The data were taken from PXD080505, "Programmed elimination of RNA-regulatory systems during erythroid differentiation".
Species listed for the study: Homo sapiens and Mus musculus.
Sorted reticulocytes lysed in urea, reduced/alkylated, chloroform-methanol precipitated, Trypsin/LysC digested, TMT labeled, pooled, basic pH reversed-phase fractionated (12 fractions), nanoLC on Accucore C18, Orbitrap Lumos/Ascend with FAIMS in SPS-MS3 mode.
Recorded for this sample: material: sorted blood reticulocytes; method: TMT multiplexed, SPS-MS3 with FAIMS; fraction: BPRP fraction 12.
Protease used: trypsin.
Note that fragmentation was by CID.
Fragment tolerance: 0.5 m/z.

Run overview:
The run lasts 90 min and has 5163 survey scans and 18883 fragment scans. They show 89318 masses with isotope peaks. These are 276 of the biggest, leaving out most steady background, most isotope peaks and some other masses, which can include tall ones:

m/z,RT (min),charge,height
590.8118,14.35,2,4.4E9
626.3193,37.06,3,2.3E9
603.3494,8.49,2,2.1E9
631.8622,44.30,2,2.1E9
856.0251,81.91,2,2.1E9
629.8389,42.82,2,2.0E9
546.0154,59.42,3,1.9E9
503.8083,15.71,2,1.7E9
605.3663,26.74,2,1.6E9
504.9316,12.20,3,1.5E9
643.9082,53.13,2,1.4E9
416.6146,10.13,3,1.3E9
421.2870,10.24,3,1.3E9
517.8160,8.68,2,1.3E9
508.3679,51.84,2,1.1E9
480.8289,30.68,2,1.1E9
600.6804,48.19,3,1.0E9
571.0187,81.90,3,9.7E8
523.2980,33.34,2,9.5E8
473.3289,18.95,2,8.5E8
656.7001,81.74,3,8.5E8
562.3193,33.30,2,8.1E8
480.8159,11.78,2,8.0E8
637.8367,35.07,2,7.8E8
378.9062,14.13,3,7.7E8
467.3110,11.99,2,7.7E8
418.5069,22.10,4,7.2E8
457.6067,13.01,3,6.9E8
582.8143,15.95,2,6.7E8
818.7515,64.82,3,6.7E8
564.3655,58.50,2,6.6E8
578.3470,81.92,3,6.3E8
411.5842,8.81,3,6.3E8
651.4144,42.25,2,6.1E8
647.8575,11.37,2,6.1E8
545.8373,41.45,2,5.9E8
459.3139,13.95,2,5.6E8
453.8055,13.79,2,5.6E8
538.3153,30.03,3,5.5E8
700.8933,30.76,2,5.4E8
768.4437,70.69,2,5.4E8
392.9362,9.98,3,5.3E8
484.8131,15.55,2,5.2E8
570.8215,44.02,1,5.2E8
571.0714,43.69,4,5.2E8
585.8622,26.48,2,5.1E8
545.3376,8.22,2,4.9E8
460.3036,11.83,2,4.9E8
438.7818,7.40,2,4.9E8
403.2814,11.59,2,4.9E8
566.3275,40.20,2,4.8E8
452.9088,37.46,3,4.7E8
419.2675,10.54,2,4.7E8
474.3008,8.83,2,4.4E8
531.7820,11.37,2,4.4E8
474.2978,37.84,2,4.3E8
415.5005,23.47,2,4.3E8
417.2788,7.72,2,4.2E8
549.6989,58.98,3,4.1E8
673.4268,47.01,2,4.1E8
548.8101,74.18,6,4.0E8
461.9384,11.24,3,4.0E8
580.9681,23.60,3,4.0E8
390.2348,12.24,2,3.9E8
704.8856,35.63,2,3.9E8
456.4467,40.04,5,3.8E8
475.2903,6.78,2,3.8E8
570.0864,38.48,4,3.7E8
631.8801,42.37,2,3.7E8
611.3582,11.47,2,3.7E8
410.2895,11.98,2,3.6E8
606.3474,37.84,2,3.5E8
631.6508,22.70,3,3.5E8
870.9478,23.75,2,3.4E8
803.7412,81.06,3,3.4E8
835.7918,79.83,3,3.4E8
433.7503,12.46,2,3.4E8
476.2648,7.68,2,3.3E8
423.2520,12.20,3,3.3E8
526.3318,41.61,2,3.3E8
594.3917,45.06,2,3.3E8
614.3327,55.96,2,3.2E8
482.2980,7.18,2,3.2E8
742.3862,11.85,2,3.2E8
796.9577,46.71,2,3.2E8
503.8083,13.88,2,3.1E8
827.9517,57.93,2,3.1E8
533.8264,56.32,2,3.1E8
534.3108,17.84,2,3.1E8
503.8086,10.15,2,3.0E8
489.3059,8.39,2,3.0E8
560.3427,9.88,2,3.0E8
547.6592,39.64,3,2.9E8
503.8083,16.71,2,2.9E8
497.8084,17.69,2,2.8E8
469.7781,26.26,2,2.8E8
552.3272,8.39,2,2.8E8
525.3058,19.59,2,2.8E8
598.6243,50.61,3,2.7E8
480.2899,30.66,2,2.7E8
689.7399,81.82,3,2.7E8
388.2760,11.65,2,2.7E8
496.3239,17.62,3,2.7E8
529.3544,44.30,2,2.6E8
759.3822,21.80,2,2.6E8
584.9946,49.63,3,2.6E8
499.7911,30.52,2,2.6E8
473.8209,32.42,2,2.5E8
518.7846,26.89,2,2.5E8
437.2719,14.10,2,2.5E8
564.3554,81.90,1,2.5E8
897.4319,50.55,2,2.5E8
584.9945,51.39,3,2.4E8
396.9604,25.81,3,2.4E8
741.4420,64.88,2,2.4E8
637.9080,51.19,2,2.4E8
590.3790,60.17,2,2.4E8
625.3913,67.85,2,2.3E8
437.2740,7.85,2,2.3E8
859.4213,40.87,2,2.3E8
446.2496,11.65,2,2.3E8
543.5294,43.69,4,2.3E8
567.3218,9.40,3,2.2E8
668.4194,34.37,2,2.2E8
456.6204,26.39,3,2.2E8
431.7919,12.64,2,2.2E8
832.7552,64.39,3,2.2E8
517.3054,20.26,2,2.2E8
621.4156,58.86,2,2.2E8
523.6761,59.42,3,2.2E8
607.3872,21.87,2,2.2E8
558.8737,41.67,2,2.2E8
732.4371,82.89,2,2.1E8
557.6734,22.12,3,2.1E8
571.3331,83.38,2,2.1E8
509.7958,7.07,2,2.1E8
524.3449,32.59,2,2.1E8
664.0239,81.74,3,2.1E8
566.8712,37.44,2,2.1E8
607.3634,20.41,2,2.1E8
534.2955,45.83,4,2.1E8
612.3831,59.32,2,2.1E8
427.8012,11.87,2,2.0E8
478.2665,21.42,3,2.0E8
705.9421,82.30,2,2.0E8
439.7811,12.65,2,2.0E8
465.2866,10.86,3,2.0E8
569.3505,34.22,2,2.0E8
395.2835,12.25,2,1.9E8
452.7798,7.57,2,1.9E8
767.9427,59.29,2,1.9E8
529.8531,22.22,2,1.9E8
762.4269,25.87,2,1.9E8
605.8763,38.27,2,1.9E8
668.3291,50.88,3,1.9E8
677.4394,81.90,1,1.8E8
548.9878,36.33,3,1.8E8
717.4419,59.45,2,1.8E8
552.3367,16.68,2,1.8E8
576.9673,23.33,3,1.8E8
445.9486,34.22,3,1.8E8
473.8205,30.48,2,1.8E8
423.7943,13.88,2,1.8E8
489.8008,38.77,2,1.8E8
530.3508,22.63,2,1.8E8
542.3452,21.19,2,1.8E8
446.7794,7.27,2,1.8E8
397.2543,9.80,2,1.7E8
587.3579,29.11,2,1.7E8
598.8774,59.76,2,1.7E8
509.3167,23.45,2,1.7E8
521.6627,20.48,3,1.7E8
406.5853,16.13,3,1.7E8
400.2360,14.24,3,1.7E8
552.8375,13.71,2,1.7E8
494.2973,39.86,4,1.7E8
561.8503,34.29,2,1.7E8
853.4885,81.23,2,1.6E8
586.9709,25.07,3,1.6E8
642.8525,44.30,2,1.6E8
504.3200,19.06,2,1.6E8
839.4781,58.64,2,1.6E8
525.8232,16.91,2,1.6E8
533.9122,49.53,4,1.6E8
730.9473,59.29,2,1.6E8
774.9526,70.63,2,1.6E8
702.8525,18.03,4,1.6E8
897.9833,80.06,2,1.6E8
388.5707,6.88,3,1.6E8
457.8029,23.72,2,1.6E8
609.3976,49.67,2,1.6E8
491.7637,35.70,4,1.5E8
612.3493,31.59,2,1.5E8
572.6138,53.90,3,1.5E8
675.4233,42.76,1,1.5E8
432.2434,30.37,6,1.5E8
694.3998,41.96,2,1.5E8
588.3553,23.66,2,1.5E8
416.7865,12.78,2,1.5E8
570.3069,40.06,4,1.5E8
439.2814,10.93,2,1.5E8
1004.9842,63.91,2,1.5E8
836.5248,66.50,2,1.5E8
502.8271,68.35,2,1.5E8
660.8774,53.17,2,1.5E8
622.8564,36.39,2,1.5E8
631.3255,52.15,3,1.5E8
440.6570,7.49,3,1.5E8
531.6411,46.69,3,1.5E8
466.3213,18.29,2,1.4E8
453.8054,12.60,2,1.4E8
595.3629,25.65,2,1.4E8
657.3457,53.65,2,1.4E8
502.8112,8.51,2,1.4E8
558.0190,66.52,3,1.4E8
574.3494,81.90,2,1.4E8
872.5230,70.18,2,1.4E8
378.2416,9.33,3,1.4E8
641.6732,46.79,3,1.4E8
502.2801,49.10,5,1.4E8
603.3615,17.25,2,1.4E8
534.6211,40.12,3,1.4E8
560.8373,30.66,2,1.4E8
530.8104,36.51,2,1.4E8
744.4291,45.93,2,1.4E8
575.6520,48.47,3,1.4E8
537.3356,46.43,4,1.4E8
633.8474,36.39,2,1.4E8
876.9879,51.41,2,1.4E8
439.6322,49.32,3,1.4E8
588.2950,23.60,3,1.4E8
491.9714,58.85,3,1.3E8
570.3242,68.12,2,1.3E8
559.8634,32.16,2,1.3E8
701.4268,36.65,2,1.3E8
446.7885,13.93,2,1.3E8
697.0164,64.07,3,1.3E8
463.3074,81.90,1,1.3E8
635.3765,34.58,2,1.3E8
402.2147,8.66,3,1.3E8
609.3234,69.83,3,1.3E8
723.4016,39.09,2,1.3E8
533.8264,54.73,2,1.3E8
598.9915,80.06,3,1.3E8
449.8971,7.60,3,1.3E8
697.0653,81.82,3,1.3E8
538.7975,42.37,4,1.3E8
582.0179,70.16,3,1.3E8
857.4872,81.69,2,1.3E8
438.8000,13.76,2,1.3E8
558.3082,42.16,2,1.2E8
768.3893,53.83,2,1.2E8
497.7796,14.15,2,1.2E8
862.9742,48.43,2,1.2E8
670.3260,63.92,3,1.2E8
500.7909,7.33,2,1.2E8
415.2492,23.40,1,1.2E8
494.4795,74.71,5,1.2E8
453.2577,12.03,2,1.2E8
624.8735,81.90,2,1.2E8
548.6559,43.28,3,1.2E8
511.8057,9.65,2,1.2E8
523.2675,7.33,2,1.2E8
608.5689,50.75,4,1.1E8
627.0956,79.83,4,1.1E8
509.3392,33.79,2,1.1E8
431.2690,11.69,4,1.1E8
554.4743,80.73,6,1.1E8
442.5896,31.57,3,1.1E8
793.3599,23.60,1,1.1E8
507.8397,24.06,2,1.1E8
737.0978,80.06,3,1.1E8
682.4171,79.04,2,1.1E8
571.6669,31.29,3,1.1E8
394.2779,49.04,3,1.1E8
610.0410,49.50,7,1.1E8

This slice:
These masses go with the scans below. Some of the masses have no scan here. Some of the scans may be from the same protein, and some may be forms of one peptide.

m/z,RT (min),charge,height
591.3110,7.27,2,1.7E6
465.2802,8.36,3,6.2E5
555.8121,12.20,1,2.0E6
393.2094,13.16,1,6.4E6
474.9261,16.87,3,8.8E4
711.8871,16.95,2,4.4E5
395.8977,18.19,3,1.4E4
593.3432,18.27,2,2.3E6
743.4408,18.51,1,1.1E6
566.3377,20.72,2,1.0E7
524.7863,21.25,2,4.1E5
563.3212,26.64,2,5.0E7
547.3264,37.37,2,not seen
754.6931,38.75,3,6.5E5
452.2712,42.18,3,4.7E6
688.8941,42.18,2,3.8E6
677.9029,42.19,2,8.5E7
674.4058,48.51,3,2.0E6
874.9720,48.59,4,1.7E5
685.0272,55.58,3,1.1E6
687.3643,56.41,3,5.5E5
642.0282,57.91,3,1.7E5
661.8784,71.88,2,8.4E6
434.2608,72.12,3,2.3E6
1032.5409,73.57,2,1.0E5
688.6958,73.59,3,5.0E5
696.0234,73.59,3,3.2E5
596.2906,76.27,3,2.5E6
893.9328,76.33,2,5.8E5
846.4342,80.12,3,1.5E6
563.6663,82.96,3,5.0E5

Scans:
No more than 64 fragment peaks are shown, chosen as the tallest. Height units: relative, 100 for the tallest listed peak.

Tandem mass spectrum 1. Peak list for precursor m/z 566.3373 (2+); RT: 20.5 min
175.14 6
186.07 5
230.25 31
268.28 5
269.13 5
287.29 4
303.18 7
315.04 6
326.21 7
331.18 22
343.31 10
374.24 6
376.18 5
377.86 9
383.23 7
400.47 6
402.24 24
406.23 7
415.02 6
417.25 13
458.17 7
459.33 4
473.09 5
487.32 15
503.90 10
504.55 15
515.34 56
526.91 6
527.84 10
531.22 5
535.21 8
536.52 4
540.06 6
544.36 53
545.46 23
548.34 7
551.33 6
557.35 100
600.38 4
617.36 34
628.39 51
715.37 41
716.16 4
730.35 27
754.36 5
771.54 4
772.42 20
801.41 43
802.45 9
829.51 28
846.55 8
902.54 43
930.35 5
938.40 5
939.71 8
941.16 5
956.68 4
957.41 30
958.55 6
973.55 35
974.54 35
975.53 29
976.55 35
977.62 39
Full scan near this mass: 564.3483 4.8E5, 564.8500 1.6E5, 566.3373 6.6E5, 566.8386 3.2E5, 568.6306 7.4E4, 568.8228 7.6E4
Sequence: [TMT6plex]-TALLSGGQR - 99%
Protein: ATP-binding cassette subfamily G member 4 (Abcg4, Q91WA9)
Peak annotations: [(175.14, "y1"), (331.18, "b1"), (374.24, "a2"), (402.24, "b2"), (417.25, "y4"), (487.32, "a3"), (515.34, "b3"), (557.35, "parent-H2O 2+"), (617.36, "y6"), (628.39, "b4"), (715.37, "b5"), (730.35, "y7"), (754.36, "b6-H2O"), (772.42, "b6"), (801.41, "y8"), (802.45, "y8 isotope"), (829.51, "b7"), (957.41, "b8"), (958.55, "b8 isotope")]

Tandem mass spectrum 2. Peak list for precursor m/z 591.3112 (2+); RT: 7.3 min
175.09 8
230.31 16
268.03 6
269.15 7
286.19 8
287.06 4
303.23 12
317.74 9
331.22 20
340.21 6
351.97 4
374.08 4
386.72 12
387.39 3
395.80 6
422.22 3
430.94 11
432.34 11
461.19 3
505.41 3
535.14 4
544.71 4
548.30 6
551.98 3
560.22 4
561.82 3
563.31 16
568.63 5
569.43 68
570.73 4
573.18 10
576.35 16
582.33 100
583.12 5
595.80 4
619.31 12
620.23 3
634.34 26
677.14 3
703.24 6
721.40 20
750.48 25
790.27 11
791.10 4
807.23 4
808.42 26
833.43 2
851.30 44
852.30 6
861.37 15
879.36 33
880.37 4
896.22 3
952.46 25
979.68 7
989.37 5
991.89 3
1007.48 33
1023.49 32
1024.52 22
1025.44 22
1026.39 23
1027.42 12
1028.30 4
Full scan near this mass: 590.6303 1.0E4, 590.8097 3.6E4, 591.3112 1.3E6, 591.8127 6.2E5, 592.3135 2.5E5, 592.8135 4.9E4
Sequence: [TMT6plex]-TTMASSAQR - 99%
Protein: Centrin-2 (Cetn2, Q9R1K9)
Peak annotations: [(175.09, "y1"), (286.19, "y2-NH3"), (303.23, "y2 or a1"), (331.22, "b1"), (374.08, "y3"), (432.34, "b2"), (461.19, "y4"), (548.30, "y5"), (563.31, "b3"), (582.33, "parent-H2O 2+"), (619.31, "y6"), (620.23, "y6 isotope"), (634.34, "b4"), (721.40, "b5"), (750.48, "y7"), (808.42, "b6"), (833.43, "y8-H2O"), (851.30, "y8"), (852.30, "y8 isotope"), (861.37, "b7-H2O"), (879.36, "b7"), (880.37, "b7 isotope"), (1007.48, "b8")]

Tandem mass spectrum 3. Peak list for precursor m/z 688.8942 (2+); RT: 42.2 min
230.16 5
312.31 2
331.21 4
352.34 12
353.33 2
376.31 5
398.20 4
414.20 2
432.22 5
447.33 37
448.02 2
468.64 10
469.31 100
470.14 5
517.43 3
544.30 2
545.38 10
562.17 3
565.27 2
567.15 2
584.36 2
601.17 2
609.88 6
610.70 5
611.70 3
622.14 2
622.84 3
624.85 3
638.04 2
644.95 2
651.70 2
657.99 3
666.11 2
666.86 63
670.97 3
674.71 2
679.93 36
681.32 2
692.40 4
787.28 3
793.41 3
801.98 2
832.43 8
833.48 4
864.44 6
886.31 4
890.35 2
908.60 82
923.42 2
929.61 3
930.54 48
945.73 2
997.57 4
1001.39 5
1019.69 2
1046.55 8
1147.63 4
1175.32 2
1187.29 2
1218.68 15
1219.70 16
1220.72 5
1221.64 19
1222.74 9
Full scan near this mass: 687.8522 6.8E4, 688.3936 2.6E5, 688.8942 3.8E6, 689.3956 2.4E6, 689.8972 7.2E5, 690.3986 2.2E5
Sequence: [TMT6plex]-TTIFTDAK[TMT6plex] plus a sodium ion in place of a proton (+21.982 Da), site not determined - 90%
Protein: Elongin-B (Elob, P62869)
Peak annotations: [(331.21, "b1"), (376.31, "y1"), (414.20, "b2-H2O"), (432.22, "b2"), (447.33, "y2"), (517.43, "a3"), (545.38, "b3"), (584.36, "y3"), (679.93, "parent-H2O 2+"), (692.40, "b4"), (793.41, "b5"), (832.43, "y5"), (833.48, "y5 isotope"), (930.54, "b6"), (1001.39, "b7"), (1046.55, "y7")]

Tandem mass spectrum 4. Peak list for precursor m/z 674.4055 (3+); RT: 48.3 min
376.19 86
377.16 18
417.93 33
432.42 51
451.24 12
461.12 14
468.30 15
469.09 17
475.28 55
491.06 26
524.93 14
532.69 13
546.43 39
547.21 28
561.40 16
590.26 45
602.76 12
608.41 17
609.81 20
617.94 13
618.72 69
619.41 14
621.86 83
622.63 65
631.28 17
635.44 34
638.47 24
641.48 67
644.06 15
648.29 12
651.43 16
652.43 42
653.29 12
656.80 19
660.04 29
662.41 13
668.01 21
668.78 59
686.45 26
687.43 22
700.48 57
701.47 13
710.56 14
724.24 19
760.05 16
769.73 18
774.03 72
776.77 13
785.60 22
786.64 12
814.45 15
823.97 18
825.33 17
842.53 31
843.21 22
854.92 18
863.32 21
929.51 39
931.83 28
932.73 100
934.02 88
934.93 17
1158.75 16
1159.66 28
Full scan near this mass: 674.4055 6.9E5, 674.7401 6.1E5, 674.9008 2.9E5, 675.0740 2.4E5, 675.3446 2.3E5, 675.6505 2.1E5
Sequence: [TMT6plex]-K[TMT6plex]YITQSGYFVK[TMT6plex] - 99%
Protein: ADP-ribosylhydrolase ARH1 (Adprh, P54923)
Peak annotations: [(376.19, "y1"), (377.16, "y1 isotope"), (432.42, "b3 2+"), (475.28, "y2"), (590.26, "b6 2+"), (609.81, "b7-H2O 2+"), (618.72, "b7 2+"), (668.78, "parent-H2O 3+"), (700.48, "b8 2+"), (774.03, "b9 2+"), (785.60, "y4"), (786.64, "y4 isotope"), (814.45, "b10-H2O 2+"), (823.97, "b10 2+"), (842.53, "y5"), (929.51, "y6"), (1158.75, "y8")]

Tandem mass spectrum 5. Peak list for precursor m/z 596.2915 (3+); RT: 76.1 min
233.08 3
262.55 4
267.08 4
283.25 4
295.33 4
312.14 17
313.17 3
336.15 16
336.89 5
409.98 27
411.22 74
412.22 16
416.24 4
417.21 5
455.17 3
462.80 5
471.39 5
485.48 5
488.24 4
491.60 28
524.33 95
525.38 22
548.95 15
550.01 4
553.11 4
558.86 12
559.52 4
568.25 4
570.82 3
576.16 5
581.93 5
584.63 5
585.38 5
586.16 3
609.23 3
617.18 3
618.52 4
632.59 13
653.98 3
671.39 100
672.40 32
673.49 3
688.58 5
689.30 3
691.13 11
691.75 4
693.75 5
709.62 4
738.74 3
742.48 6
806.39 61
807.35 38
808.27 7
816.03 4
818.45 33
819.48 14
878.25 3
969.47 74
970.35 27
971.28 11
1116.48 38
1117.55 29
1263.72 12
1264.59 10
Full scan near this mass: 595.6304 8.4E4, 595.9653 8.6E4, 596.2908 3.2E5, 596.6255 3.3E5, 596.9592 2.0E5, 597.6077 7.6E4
Sequence: [TMT6plex]-WC[Carbamidomethyl]DDYFFIVHR - 99%
Protein: Oxygen-dependent coproporphyrinogen-III oxidase, mitochondrial (Cpox, P36552)
Peak annotations: [(312.14, "y2"), (336.15, "y5 2+"), (409.98, "y6 2+"), (411.22, "y3"), (412.22, "y3 isotope"), (416.24, "b1"), (491.60, "y7 2+"), (524.33, "y4"), (525.38, "y4 isotope"), (548.95, "y8 2+"), (558.86, "b6 2+"), (576.16, "b2"), (632.59, "b7 2+"), (671.39, "y5"), (672.40, "y5 isotope"), (806.39, "b4"), (807.35, "b4 isotope"), (818.45, "y6"), (819.48, "y6 isotope"), (969.47, "b5"), (970.35, "b5 isotope"), (1116.48, "b6"), (1117.55, "b6 isotope"), (1263.72, "b7"), (1264.59, "b7 isotope")]

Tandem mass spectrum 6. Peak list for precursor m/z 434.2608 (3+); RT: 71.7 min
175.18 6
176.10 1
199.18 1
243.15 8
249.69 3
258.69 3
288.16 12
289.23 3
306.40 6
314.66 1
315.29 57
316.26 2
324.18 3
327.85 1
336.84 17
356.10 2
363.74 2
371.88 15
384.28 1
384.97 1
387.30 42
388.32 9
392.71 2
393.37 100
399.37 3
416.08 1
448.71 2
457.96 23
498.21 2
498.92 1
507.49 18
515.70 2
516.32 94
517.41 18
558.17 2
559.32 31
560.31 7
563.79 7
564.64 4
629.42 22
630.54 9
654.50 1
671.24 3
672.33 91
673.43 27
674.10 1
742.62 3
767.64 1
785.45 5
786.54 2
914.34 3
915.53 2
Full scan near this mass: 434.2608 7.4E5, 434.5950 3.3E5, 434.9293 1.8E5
Sequence: [TMT6plex]-EAEILEVLR - 99%
Protein: Oxygen-dependent coproporphyrinogen-III oxidase, mitochondrial (Cpox, P36552)
Peak annotations: [(175.18, "y1"), (249.69, "y4-H2O 2+"), (258.69, "y4 2+"), (288.16, "y2"), (306.40, "y5-H2O 2+"), (315.29, "y5 2+"), (336.84, "b4 2+"), (371.88, "y6 2+"), (387.30, "y3"), (388.32, "y3 isotope"), (393.37, "b5 2+"), (457.96, "b6 2+"), (507.49, "b7 2+"), (516.32, "y4"), (517.41, "y4 isotope"), (559.32, "b3"), (560.31, "b3 isotope"), (563.79, "b8 2+"), (629.42, "y5"), (630.54, "y5 isotope"), (672.33, "b4"), (673.43, "b4 isotope"), (742.62, "y6"), (785.45, "b5"), (786.54, "b5 isotope")]

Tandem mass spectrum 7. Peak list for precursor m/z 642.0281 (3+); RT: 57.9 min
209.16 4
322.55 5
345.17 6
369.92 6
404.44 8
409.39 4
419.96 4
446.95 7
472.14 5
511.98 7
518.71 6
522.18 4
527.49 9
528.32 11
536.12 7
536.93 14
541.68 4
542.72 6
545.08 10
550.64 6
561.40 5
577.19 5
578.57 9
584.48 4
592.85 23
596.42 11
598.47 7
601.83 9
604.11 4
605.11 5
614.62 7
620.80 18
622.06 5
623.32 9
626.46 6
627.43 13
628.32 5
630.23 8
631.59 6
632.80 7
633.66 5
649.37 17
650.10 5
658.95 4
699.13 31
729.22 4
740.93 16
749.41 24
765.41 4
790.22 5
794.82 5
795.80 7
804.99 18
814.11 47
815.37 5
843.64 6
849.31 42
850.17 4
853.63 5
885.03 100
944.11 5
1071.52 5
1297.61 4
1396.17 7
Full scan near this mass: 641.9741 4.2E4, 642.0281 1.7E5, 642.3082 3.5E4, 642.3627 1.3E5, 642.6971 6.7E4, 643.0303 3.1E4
Sequence: [TMT6plex]-RQEVISELLVTEAAH - 99%
Protein: Rho guanine nucleotide exchange factor 1 (Arhgef1, Q61210)
Peak annotations: [(209.16, "y2-H2O"), (527.49, "b7-H2O 2+"), (528.32, "y5"), (592.85, "b8 2+"), (627.43, "y6"), (628.32, "y6 isotope"), (649.37, "b9 2+"), (699.13, "b10 2+"), (740.93, "b11-NH3 2+ or b11-H2O 2+"), (749.41, "b11 2+"), (804.99, "b12-H2O 2+"), (814.11, "b12 2+"), (849.31, "b13 2+"), (853.63, "y8"), (885.03, "b14 2+"), (1071.52, "b7"), (1297.61, "b9")]

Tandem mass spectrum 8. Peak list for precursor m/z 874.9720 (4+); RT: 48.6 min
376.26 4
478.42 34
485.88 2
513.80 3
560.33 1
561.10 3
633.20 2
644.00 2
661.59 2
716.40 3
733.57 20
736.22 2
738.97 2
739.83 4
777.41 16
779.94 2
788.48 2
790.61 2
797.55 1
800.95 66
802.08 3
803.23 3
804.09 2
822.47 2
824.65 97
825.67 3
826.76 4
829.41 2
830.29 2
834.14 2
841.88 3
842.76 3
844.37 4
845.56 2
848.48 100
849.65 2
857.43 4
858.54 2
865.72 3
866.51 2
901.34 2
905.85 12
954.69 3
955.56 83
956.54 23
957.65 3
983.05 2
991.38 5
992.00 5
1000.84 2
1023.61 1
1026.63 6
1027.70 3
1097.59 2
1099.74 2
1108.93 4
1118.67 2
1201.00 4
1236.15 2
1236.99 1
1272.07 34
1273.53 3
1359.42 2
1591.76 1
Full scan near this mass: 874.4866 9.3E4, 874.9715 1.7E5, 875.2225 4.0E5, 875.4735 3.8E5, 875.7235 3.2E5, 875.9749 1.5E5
Sequence: [TMT6plex]-QAPQPAVHVQGQEPLTASM[Oxidation]LAAAPPQEQK[TMT6plex] - 90%
Protein: Polyadenylate-binding protein 4 (PABPC4, Q13310, Homo sapiens)
Peak annotations: [(376.26, "y1"), (478.42, "y6 2+"), (513.80, "y7 2+"), (633.20, "y3"), (733.57, "b5-H2O"), (844.37, "y14 2+"), (848.48, "b14 2+ or b23 3+"), (905.85, "b15 2+"), (955.56, "y6"), (956.54, "y6 isotope"), (1026.63, "y7"), (1027.70, "y7 isotope"), (1108.93, "b19 2+"), (1201.00, "b21 2+"), (1272.07, "b23 2+")]

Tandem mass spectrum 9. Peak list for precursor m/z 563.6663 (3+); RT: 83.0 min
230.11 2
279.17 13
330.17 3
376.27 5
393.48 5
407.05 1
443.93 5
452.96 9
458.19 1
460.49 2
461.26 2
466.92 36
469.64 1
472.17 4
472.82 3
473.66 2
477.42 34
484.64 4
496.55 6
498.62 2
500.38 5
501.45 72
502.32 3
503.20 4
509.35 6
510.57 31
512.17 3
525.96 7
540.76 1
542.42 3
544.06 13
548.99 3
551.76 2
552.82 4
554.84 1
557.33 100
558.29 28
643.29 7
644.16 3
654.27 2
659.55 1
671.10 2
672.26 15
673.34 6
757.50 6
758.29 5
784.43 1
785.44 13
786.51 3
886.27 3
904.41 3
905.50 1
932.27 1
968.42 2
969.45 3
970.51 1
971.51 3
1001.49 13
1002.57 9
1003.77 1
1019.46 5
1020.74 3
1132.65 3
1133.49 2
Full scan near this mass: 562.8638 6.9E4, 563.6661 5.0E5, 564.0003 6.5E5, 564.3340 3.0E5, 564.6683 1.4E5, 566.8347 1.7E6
Sequence: [TMT6plex]-IESILM[Oxidation]SLPLTAR - 99%
Protein: Oxygen-dependent coproporphyrinogen-III oxidase, mitochondrial (Cpox, P36552)
Peak annotations: [(279.17, "y5 2+"), (330.17, "y3-NH3"), (452.96, "y8 2+"), (466.92, "b6 2+"), (472.17, "b2"), (501.45, "b7-H2O 2+"), (509.35, "y9 2+"), (510.57, "b7 2+"), (557.33, "y5"), (558.29, "y5 isotope"), (672.26, "b4 or b10 2+"), (785.44, "b5"), (786.51, "b5 isotope"), (904.41, "y8"), (905.50, "y8 isotope"), (1001.49, "b7-H2O"), (1002.57, "b7-H2O isotope"), (1019.46, "b7"), (1132.65, "b8"), (1133.49, "b8 isotope")]

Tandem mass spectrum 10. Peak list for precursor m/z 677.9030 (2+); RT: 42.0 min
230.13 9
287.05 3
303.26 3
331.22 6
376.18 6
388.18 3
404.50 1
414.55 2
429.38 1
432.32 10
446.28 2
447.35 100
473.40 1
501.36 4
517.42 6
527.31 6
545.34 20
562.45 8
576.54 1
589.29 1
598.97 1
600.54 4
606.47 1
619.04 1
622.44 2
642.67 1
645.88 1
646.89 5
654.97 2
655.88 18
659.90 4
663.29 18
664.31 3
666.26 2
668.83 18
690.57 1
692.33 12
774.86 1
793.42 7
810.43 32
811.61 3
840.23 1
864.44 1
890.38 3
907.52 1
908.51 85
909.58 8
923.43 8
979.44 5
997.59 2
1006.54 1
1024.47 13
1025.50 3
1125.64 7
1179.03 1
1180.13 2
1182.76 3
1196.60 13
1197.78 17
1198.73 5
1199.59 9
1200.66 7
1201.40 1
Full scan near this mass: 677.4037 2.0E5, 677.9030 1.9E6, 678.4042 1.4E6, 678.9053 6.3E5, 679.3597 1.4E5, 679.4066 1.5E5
Against scan 3, the neutral mass is about 21.98 Da lighter. Shared peaks include that scan's b1, b2, b3, b4, y1 and y2. Shifted by that mass: scan 3's b6 to 908.51, b7 to 979.44, y3 to 562.45, y5 to 810.43, y7 to 1024.47.
Sequence: [TMT6plex]-TTIFTDAK[TMT6plex] - 99%
Protein: Elongin-B (Elob, P62869)
Peak annotations: [(303.26, "a1"), (331.22, "b1"), (376.18, "y1"), (432.32, "b2"), (447.35, "y2"), (517.42, "a3"), (527.31, "b3-H2O"), (545.34, "b3"), (562.45, "y3"), (663.29, "y4"), (664.31, "y4 isotope"), (668.83, "parent-H2O 2+"), (692.33, "b4"), (810.43, "y5"), (811.61, "y5 isotope"), (890.38, "b6-H2O"), (908.51, "b6"), (909.58, "b6 isotope"), (923.43, "y6"), (979.44, "b7"), (1024.47, "y7"), (1025.50, "y7 isotope")]

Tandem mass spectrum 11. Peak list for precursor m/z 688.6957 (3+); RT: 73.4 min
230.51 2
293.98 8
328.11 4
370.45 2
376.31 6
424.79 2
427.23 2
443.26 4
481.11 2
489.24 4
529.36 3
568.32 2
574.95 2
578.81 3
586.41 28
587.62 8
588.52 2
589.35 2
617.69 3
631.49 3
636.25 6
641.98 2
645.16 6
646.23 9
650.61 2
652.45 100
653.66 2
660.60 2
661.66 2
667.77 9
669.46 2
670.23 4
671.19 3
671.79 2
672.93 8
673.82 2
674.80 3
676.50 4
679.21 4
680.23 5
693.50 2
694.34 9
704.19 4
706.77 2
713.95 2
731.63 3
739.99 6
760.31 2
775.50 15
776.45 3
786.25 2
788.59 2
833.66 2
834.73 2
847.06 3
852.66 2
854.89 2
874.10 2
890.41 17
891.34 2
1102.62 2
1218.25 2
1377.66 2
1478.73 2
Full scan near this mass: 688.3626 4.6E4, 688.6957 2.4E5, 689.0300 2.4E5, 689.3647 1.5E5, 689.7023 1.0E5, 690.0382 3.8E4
Sequence: [TMT6plex]-DLAFVDPDDC[Carbamidomethyl]TPLK[TMT6plex] - 99%
Protein: Metal transporter CNNM2 (Cnnm2, Q3TWN3) (or a close relative)
Peak annotations: [(293.98, "y3 2+"), (376.31, "y1"), (489.24, "y2"), (529.36, "b3"), (578.81, "y8-H2O 2+"), (586.41, "y3"), (676.50, "b4"), (680.23, "b10-H2O 2+"), (739.99, "b11 2+"), (775.50, "b5"), (776.45, "b5 isotope"), (890.41, "b6"), (891.34, "b6 isotope"), (1102.62, "b8"), (1377.66, "b10"), (1478.73, "b11")]

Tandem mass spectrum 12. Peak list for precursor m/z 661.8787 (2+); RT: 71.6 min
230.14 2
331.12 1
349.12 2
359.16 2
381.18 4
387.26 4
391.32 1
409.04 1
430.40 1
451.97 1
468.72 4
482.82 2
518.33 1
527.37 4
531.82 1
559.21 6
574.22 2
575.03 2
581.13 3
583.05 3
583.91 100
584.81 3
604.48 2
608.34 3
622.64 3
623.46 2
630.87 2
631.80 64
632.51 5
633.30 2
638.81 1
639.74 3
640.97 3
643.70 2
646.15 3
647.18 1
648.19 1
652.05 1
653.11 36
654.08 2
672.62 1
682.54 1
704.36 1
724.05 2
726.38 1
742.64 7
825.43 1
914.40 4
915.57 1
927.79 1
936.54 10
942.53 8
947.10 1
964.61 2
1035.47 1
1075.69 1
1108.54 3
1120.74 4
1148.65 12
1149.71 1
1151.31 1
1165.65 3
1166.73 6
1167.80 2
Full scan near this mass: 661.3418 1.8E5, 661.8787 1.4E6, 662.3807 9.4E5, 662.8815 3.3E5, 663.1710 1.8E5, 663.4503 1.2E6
Sequence: [TMT6plex]-EAEILEVLR plus a sodium ion in place of a proton (+21.982 Da), site not determined - 90%
Protein: Oxygen-dependent coproporphyrinogen-III oxidase, mitochondrial (Cpox, P36552)
Peak annotations: [(381.18, "b1"), (387.26, "y3"), (581.13, "b3"), (653.11, "parent-H2O 2+"), (936.54, "b6"), (942.53, "y8"), (1148.65, "b8"), (1149.71, "b8 isotope")]

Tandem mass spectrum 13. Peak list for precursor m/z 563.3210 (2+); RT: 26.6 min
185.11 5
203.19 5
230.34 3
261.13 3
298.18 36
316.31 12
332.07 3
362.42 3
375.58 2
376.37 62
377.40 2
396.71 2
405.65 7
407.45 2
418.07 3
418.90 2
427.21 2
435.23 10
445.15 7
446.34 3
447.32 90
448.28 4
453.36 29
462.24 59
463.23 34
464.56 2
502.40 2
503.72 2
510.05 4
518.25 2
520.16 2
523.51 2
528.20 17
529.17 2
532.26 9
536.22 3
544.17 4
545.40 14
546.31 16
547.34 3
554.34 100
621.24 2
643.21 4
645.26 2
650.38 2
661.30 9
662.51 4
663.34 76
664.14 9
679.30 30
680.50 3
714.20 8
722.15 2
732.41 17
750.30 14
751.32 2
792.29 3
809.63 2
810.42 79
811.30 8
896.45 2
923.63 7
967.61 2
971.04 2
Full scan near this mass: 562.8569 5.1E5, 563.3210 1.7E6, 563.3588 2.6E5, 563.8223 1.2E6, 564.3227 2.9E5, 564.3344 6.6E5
Relative to scan 10, the neutral mass is about 229.16 Da lighter. Recurring here: scan 10's y1, y2, y4, y5 and y6. Moved by the same mass: that scan's b2 to 203.19, b3 to 316.31, b6 to 679.30, b7 to 750.30.
Sequence: TTIFTDAK[TMT6plex] - 99%
Protein: Elongin-B (Elob, P62869)
Peak annotations: [(185.11, "b2-H2O"), (203.19, "b2"), (298.18, "b3-H2O"), (316.31, "b3"), (376.37, "y1"), (377.40, "y1 isotope"), (405.65, "y5 2+"), (435.23, "a4"), (445.15, "b4-H2O"), (447.32, "y2"), (448.28, "y2 isotope"), (453.36, "y6-H2O 2+"), (462.24, "y6 2+"), (546.31, "b5-H2O"), (547.34, "b5-H2O isotope"), (554.34, "parent-H2O 2+"), (661.30, "b6-H2O"), (663.34, "y4"), (664.14, "y4 isotope"), (679.30, "b6"), (680.50, "b6 isotope"), (732.41, "b7-H2O"), (750.30, "b7"), (751.32, "b7 isotope"), (810.42, "y5"), (811.30, "y5 isotope"), (923.63, "y6")]

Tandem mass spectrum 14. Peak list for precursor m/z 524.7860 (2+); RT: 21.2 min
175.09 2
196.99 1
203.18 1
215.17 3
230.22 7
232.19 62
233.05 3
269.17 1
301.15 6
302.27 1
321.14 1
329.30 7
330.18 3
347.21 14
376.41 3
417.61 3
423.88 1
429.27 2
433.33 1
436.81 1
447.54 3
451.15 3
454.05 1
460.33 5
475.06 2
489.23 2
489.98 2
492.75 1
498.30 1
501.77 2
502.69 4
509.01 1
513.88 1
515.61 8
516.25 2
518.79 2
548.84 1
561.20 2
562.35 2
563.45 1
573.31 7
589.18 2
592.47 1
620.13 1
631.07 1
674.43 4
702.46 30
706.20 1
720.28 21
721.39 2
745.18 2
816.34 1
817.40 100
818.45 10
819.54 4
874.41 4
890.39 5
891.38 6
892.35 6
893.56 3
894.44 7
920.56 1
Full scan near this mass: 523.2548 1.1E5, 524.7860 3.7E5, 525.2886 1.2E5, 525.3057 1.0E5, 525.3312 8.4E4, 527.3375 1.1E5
Sequence: [TMT6plex]-VMLEDGR - 99%
Protein: Polyadenylate-binding protein 4 (PABPC4, Q13310, Homo sapiens)
Peak annotations: [(215.17, "y2-NH3"), (232.19, "y2"), (329.30, "b1"), (347.21, "y3"), (460.33, "b2"), (573.31, "b3"), (674.43, "a4"), (702.46, "b4"), (720.28, "y6"), (721.39, "y6 isotope"), (817.40, "b5"), (818.45, "b5 isotope"), (874.41, "b6")]

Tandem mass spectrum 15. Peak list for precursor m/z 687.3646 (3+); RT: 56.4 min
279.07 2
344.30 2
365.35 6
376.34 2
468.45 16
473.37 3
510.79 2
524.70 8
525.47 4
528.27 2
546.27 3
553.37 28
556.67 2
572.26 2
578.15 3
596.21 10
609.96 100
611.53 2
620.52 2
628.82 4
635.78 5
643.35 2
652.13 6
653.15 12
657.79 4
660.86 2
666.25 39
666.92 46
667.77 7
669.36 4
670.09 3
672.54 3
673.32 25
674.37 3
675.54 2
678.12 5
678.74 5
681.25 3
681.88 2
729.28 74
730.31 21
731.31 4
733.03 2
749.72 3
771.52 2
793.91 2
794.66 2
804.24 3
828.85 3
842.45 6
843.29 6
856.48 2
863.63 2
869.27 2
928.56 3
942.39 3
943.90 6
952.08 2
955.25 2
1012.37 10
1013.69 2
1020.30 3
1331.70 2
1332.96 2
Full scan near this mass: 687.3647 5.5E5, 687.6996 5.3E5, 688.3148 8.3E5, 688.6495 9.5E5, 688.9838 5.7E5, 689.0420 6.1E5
Sequence: [TMT6plex]-NPHIDEIGLIPC[Carbamidomethyl]PEAR - 99%
Protein: Protein prenyltransferase alpha subunit repeat containing 1 (Ptar1, A0A494B9V8)
Peak annotations: [(365.35, "y6 2+"), (468.45, "b6 2+"), (524.70, "b7 2+"), (553.37, "b8 2+"), (578.15, "b3"), (609.96, "b9 2+"), (666.25, "b10 2+"), (673.32, "b4-H2O"), (729.28, "y6"), (730.31, "y6 isotope"), (842.45, "y7"), (1012.37, "y9"), (1331.70, "b10")]

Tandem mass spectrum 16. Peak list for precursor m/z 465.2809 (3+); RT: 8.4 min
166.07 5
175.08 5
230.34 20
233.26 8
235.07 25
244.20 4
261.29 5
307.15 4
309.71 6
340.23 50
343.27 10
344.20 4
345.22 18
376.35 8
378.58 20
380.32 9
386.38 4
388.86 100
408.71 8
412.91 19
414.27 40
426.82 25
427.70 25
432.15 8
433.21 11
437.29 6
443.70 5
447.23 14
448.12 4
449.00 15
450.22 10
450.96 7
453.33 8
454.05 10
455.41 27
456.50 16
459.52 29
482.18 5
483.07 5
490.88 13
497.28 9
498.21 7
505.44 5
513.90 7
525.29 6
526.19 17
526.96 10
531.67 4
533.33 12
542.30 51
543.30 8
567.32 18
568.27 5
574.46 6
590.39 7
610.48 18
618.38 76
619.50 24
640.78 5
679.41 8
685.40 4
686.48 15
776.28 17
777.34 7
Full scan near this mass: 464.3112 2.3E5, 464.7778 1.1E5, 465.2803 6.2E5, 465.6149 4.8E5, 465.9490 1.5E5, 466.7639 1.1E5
Sequence: LFK[TMT6plex]PHQAPAR - 99%
Protein: Eukaryotic translation initiation factor 3 subunit H (Eif3h, Q91WK2)
Peak annotations: [(175.08, "y1"), (261.29, "b2"), (340.23, "y6 2+"), (343.27, "y3"), (388.86, "y7 2+"), (414.27, "y4"), (426.82, "b5 2+"), (427.70, "y9 3+"), (459.52, "parent-H2O 3+"), (490.88, "b6 2+"), (526.19, "b7 2+"), (542.30, "y5"), (543.30, "y5 isotope"), (567.32, "y8 2+"), (590.39, "a3"), (610.48, "b9 2+"), (618.38, "b3"), (619.50, "b3 isotope"), (640.78, "y9 2+"), (679.41, "y6"), (776.28, "y7"), (777.34, "y7 isotope")]

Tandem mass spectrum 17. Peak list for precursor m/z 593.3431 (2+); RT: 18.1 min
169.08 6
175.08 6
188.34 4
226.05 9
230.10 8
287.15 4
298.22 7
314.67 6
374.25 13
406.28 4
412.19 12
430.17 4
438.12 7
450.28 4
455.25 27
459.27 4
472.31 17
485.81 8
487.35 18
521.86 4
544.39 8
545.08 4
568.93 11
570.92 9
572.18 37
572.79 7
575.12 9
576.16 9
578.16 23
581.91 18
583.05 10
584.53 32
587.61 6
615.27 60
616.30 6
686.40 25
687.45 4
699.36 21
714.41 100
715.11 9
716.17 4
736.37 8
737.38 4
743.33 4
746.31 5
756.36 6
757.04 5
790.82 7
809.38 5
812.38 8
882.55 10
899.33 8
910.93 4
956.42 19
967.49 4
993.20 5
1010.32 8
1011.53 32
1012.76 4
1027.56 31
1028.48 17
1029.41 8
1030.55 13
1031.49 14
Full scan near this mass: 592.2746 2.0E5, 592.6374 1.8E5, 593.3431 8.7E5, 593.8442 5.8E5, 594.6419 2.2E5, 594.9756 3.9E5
Sequence: [TMT6plex]-GSLGAVPAER - 99%
Protein: Protein prenyltransferase alpha subunit repeat containing 1 (Ptar1, A0A494B9V8)
Peak annotations: [(175.08, "y1"), (374.25, "b2"), (450.28, "y9 2+"), (455.25, "y4-NH3"), (459.27, "a3"), (472.31, "y4"), (487.35, "b3"), (544.39, "b4"), (584.53, "parent-H2O 2+"), (615.27, "b5"), (616.30, "b5 isotope"), (686.40, "a6"), (699.36, "y7"), (714.41, "b6"), (812.38, "y8"), (882.55, "b8"), (1011.53, "b9")]

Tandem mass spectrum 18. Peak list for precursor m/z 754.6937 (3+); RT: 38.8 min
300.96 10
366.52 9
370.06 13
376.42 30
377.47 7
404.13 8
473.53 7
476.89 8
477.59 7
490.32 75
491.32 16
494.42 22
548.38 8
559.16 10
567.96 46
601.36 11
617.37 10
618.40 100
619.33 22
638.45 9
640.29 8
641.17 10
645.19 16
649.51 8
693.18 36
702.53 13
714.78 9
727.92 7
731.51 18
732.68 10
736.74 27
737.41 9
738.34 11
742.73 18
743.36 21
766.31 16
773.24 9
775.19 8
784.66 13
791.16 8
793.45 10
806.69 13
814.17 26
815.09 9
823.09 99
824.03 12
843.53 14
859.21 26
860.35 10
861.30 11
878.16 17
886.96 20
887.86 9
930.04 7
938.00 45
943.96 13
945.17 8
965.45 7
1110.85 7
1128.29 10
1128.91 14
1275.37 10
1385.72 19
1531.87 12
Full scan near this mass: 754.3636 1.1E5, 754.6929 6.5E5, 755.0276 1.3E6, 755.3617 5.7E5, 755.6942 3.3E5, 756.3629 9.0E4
Sequence: NSSVC[Carbamidomethyl]ENSSYFQQLQNK[TMT6plex] - 99%
Protein: 7-methylguanosine phosphate-specific 5'-nucleotidase (Nt5c3b, Q3UFY7)
Peak annotations: [(366.52, "y4 2+"), (376.42, "y1"), (377.47, "y1 isotope"), (490.32, "y2"), (491.32, "y2 isotope"), (494.42, "y6 2+"), (548.38, "b5"), (567.96, "y7 2+"), (601.36, "y3-NH3"), (618.40, "y3"), (619.33, "y3 isotope"), (638.45, "b11 2+"), (640.29, "y8-H2O 2+"), (649.51, "y8 2+"), (693.18, "y9 2+"), (702.53, "b12 2+"), (731.51, "y4"), (732.68, "y4 isotope"), (736.74, "y10 2+"), (766.31, "b13 2+"), (773.24, "b7-H2O"), (784.66, "y11-H2O 2+"), (791.16, "b7"), (793.45, "y11 2+"), (823.09, "b14 2+"), (878.16, "b8 or b15-H2O 2+"), (886.96, "b15 2+"), (938.00, "y13 2+"), (943.96, "b16 2+"), (965.45, "b9"), (1128.29, "b10"), (1275.37, "b11")]

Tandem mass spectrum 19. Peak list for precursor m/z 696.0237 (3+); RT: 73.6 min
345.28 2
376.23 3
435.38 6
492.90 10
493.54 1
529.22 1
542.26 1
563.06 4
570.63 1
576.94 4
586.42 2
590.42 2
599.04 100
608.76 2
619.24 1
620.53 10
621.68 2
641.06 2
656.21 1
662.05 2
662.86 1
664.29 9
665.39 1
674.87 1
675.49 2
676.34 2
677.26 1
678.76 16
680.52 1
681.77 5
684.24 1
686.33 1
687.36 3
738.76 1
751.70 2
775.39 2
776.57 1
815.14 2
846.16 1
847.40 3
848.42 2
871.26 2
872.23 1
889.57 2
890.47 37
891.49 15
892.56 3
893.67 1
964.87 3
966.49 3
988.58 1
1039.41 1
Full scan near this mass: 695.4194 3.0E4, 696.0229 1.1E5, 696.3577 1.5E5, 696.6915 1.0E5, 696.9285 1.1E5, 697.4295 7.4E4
Against scan 11, the neutral mass is about 21.98 Da heavier. The peaks in common include that scan's b4, b6 and y1.
Sequence: [TMT6plex]-DLAFVDPDDC[Carbamidomethyl]TPLK[TMT6plex] and a sodium ion in place of a proton (+21.982 Da), position not fixed by the fragments - 90%
Protein: Metal transporter CNNM2 (Cnnm2, Q3TWN3) (or a close relative)
Peak annotations: [(376.23, "y1"), (492.90, "y6 2+"), (599.04, "y8 2+"), (620.53, "b9 2+"), (676.34, "b4"), (677.26, "b4 isotope"), (687.36, "y4"), (815.14, "y12 2+"), (890.47, "b6"), (891.49, "b6 isotope"), (966.49, "y6-H2O")]

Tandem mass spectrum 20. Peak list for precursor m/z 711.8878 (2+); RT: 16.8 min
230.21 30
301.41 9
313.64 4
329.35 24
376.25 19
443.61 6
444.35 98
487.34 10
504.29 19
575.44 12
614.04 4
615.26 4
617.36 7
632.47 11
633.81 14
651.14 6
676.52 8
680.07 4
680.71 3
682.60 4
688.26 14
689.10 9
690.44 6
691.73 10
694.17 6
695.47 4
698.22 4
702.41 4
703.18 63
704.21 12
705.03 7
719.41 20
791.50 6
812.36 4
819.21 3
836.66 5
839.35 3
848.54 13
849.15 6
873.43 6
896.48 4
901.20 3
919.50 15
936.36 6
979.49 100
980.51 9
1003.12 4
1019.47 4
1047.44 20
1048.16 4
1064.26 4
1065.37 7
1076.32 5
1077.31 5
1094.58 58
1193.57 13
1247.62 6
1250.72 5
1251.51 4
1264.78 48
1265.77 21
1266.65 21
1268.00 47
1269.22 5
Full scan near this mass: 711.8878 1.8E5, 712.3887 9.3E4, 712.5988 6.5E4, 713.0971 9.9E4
Sequence: [TMT6plex]-VDMESQQK[TMT6plex] - 99%
Protein: Centrosomal protein of 85 kDa (Cep85, Q8BMK0)
Peak annotations: [(301.41, "a1"), (329.35, "b1"), (376.25, "y1"), (444.35, "b2"), (487.34, "y2-NH3"), (504.29, "y2"), (575.44, "b3"), (632.47, "y3"), (702.41, "y4-NH3"), (703.18, "parent-H2O 2+"), (719.41, "y4"), (791.50, "b5"), (848.54, "y5"), (919.50, "b6"), (979.49, "y6"), (980.51, "y6 isotope"), (1019.47, "a7"), (1047.44, "b7"), (1094.58, "y7")]

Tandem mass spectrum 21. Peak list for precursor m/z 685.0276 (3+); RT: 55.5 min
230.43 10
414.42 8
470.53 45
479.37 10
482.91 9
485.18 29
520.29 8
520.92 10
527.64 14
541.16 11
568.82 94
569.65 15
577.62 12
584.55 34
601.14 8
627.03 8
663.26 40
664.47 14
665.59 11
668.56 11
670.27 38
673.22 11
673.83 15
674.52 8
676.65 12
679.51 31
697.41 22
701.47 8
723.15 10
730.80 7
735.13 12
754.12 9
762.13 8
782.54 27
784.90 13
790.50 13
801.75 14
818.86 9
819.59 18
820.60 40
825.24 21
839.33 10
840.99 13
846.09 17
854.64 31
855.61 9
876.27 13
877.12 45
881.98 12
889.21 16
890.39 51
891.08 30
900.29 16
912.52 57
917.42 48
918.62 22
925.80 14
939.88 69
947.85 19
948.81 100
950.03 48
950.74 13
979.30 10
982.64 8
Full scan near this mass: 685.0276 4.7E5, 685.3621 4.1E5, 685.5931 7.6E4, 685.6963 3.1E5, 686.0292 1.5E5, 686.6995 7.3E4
Sequence: [TMT6plex]-AIAVLTSGGDAQGMNAAVR with a sodium ion in place of a proton (+21.982 Da) (unlocalised) - 40% or none of these - 60%
Protein: ATP-dependent 6-phosphofructokinase, muscle type (Pfkm, P47857), if the peptide is right
Peak annotations: [(414.42, "b2"), (485.18, "b3"), (527.64, "y10 2+"), (568.82, "b10 2+"), (584.55, "y12 2+ or b4"), (668.56, "b12 2+"), (697.41, "b5"), (784.90, "y16 2+"), (819.59, "b15 2+"), (820.60, "y17 2+"), (846.09, "b16-H2O 2+ or y8"), (854.64, "b16 2+"), (877.12, "y18 2+"), (890.39, "b17 2+"), (917.42, "y9"), (918.62, "y9 isotope"), (939.88, "b18 2+")]

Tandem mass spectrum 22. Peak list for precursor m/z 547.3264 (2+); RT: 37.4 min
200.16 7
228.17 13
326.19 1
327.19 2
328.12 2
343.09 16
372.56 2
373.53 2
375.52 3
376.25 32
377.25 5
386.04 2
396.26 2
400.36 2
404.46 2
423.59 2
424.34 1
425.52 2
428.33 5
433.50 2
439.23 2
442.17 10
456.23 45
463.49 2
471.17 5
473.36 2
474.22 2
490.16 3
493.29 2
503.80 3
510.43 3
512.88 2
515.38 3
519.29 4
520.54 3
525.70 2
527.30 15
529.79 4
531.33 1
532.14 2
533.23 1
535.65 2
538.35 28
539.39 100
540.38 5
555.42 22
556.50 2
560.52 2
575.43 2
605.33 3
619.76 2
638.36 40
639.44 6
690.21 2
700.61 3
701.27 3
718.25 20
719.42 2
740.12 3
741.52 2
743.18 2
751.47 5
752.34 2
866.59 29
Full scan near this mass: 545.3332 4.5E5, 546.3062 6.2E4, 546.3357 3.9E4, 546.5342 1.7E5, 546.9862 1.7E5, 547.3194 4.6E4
Sequence: NIDLVYK[TMT6plex] - 99%
Protein: Cytoplasmic dynein 1 light intermediate chain 1 (Dync1li1, Q8R1Q8)
Peak annotations: [(200.16, "a2"), (228.17, "b2"), (343.09, "b3"), (376.25, "y1"), (377.25, "y1 isotope"), (456.23, "b4"), (527.30, "a5"), (539.39, "y2"), (540.38, "y2 isotope"), (555.42, "b5"), (556.50, "b5 isotope"), (638.36, "y3"), (639.44, "y3 isotope"), (701.27, "b6-NH3"), (718.25, "b6"), (719.42, "b6 isotope"), (751.47, "y4"), (752.34, "y4 isotope"), (866.59, "y5")]

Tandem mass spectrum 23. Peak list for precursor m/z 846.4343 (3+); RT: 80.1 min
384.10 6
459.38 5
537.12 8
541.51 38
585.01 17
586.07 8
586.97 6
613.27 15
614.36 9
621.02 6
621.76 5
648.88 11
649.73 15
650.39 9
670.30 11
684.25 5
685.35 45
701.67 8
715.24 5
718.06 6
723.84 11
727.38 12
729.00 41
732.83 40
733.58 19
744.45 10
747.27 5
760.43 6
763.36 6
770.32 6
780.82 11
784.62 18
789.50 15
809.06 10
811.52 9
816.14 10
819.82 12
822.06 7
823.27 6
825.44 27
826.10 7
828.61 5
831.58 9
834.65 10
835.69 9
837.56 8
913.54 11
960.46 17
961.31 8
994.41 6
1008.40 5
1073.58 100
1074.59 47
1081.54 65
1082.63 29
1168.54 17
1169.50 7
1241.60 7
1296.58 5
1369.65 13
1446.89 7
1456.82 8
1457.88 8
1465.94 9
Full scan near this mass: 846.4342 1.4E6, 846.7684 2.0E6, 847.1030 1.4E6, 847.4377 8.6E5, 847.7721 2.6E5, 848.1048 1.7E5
Sequence: [TMT6plex]-MELDLELPAGASPAEGGGPGGGGLR - 99%
Protein: P2R1A-PPP2R2A-interacting phosphatase regulator 1 (Pabir1, Q9DB52)
Peak annotations: [(459.38, "y5"), (541.51, "y13 2+"), (585.01, "y14 2+"), (613.27, "y7"), (648.88, "y16 2+"), (670.30, "y8"), (684.25, "y17 2+"), (685.35, "b11 2+"), (723.84, "y18-H2O 2+"), (727.38, "y9"), (729.00, "b12 2+"), (732.83, "y18 2+"), (789.50, "y19 2+"), (831.58, "b5"), (913.54, "y11"), (960.46, "b6"), (961.31, "b6 isotope"), (1073.58, "b7"), (1074.59, "b7 isotope"), (1081.54, "y13"), (1082.63, "y13 isotope"), (1168.54, "y14"), (1169.50, "y14 isotope"), (1241.60, "b9"), (1296.58, "y16"), (1369.65, "b11"), (1456.82, "b12"), (1457.88, "b12 isotope")]

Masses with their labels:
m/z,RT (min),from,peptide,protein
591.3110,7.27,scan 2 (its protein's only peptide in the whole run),[TMT6plex]-TTMASSAQR,Cetn2 (rests on one peptide)
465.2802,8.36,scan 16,LFK[TMT6plex]PHQAPAR,Eif3h
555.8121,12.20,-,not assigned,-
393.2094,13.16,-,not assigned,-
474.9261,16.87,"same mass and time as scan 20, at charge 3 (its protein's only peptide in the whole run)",[TMT6plex]-VDMESQQK[TMT6plex],Cep85 (rests on one peptide)
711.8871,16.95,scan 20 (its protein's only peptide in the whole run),[TMT6plex]-VDMESQQK[TMT6plex],Cep85 (rests on one peptide)
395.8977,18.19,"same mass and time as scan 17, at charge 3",[TMT6plex]-GSLGAVPAER,Ptar1
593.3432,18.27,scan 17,[TMT6plex]-GSLGAVPAER,Ptar1
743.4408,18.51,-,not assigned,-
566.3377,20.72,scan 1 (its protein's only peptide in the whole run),[TMT6plex]-TALLSGGQR,Abcg4 (rests on one peptide)
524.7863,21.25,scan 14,[TMT6plex]-VMLEDGR,PABPC4
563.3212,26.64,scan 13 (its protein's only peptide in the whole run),TTIFTDAK[TMT6plex],Elob (rests on one peptide)
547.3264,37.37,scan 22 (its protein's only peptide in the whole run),NIDLVYK[TMT6plex],Dync1li1 (rests on one peptide)
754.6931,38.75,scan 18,NSSVC[Carbamidomethyl]ENSSYFQQLQNK[TMT6plex],Nt5c3b
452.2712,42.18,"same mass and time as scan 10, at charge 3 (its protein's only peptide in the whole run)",[TMT6plex]-TTIFTDAK[TMT6plex],Elob (rests on one peptide)
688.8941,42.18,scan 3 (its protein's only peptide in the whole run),[TMT6plex]-TTIFTDAK[TMT6plex] with a sodium ion in place of a proton (+21.982 Da) (unlocalised),Elob (rests on one peptide)
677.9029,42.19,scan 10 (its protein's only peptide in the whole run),[TMT6plex]-TTIFTDAK[TMT6plex],Elob (rests on one peptide)
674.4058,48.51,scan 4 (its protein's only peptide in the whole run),[TMT6plex]-K[TMT6plex]YITQSGYFVK[TMT6plex],Adprh (rests on one peptide)
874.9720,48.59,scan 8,[TMT6plex]-QAPQPAVHVQGQEPLTASM[Oxidation]LAAAPPQEQK[TMT6plex],PABPC4
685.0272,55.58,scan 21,[TMT6plex]-AIAVLTSGGDAQGMNAAVR + a sodium ion in place of a proton (+21.982 Da) (site open) (only a guess),"Pfkm, if the peptide is right"
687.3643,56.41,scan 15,[TMT6plex]-NPHIDEIGLIPC[Carbamidomethyl]PEAR,Ptar1
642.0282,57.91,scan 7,[TMT6plex]-RQEVISELLVTEAAH,Arhgef1
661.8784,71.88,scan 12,[TMT6plex]-EAEILEVLR with a sodium ion in place of a proton (+21.982 Da) (unlocalised),Cpox
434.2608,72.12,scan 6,[TMT6plex]-EAEILEVLR,Cpox
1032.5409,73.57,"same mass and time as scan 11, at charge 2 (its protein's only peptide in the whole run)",[TMT6plex]-DLAFVDPDDC[Carbamidomethyl]TPLK[TMT6plex],Cnnm2 (or a close relative) (rests on one peptide)
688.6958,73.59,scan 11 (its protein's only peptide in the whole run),[TMT6plex]-DLAFVDPDDC[Carbamidomethyl]TPLK[TMT6plex],Cnnm2 (or a close relative) (rests on one peptide)
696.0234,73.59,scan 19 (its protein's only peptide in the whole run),[TMT6plex]-DLAFVDPDDC[Carbamidomethyl]TPLK[TMT6plex] with a sodium ion in place of a proton (+21.982 Da) (unlocalised),Cnnm2 (or a close relative) (rests on one peptide)
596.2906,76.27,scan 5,[TMT6plex]-WC[Carbamidomethyl]DDYFFIVHR,Cpox
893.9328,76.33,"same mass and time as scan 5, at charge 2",[TMT6plex]-WC[Carbamidomethyl]DDYFFIVHR,Cpox
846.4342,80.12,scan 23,[TMT6plex]-MELDLELPAGASPAEGGGPGGGGLR,Pabir1
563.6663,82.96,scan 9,[TMT6plex]-IESILM[Oxidation]SLPLTAR,Cpox

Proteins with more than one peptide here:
- Scans 5, 6, 9 and 12: 3 peptides of Oxygen-dependent coproporphyrinogen-III oxidase, mitochondrial (Cpox, P36552). These scans cover residues 307-317, 403-415 and 428-436 of its 443 residues.
- Scans 8 and 14: 2 peptides of Polyadenylate-binding protein 4 (PABPC4, Q13310, Homo sapiens). These scans cover residues 325-331 and 540-568 of its 644 residues.
- Scans 15 and 17: 2 peptides of Protein prenyltransferase alpha subunit repeat containing 1 (Ptar1, A0A494B9V8). These scans cover residues 26-41 and 163-172 of its 424 residues.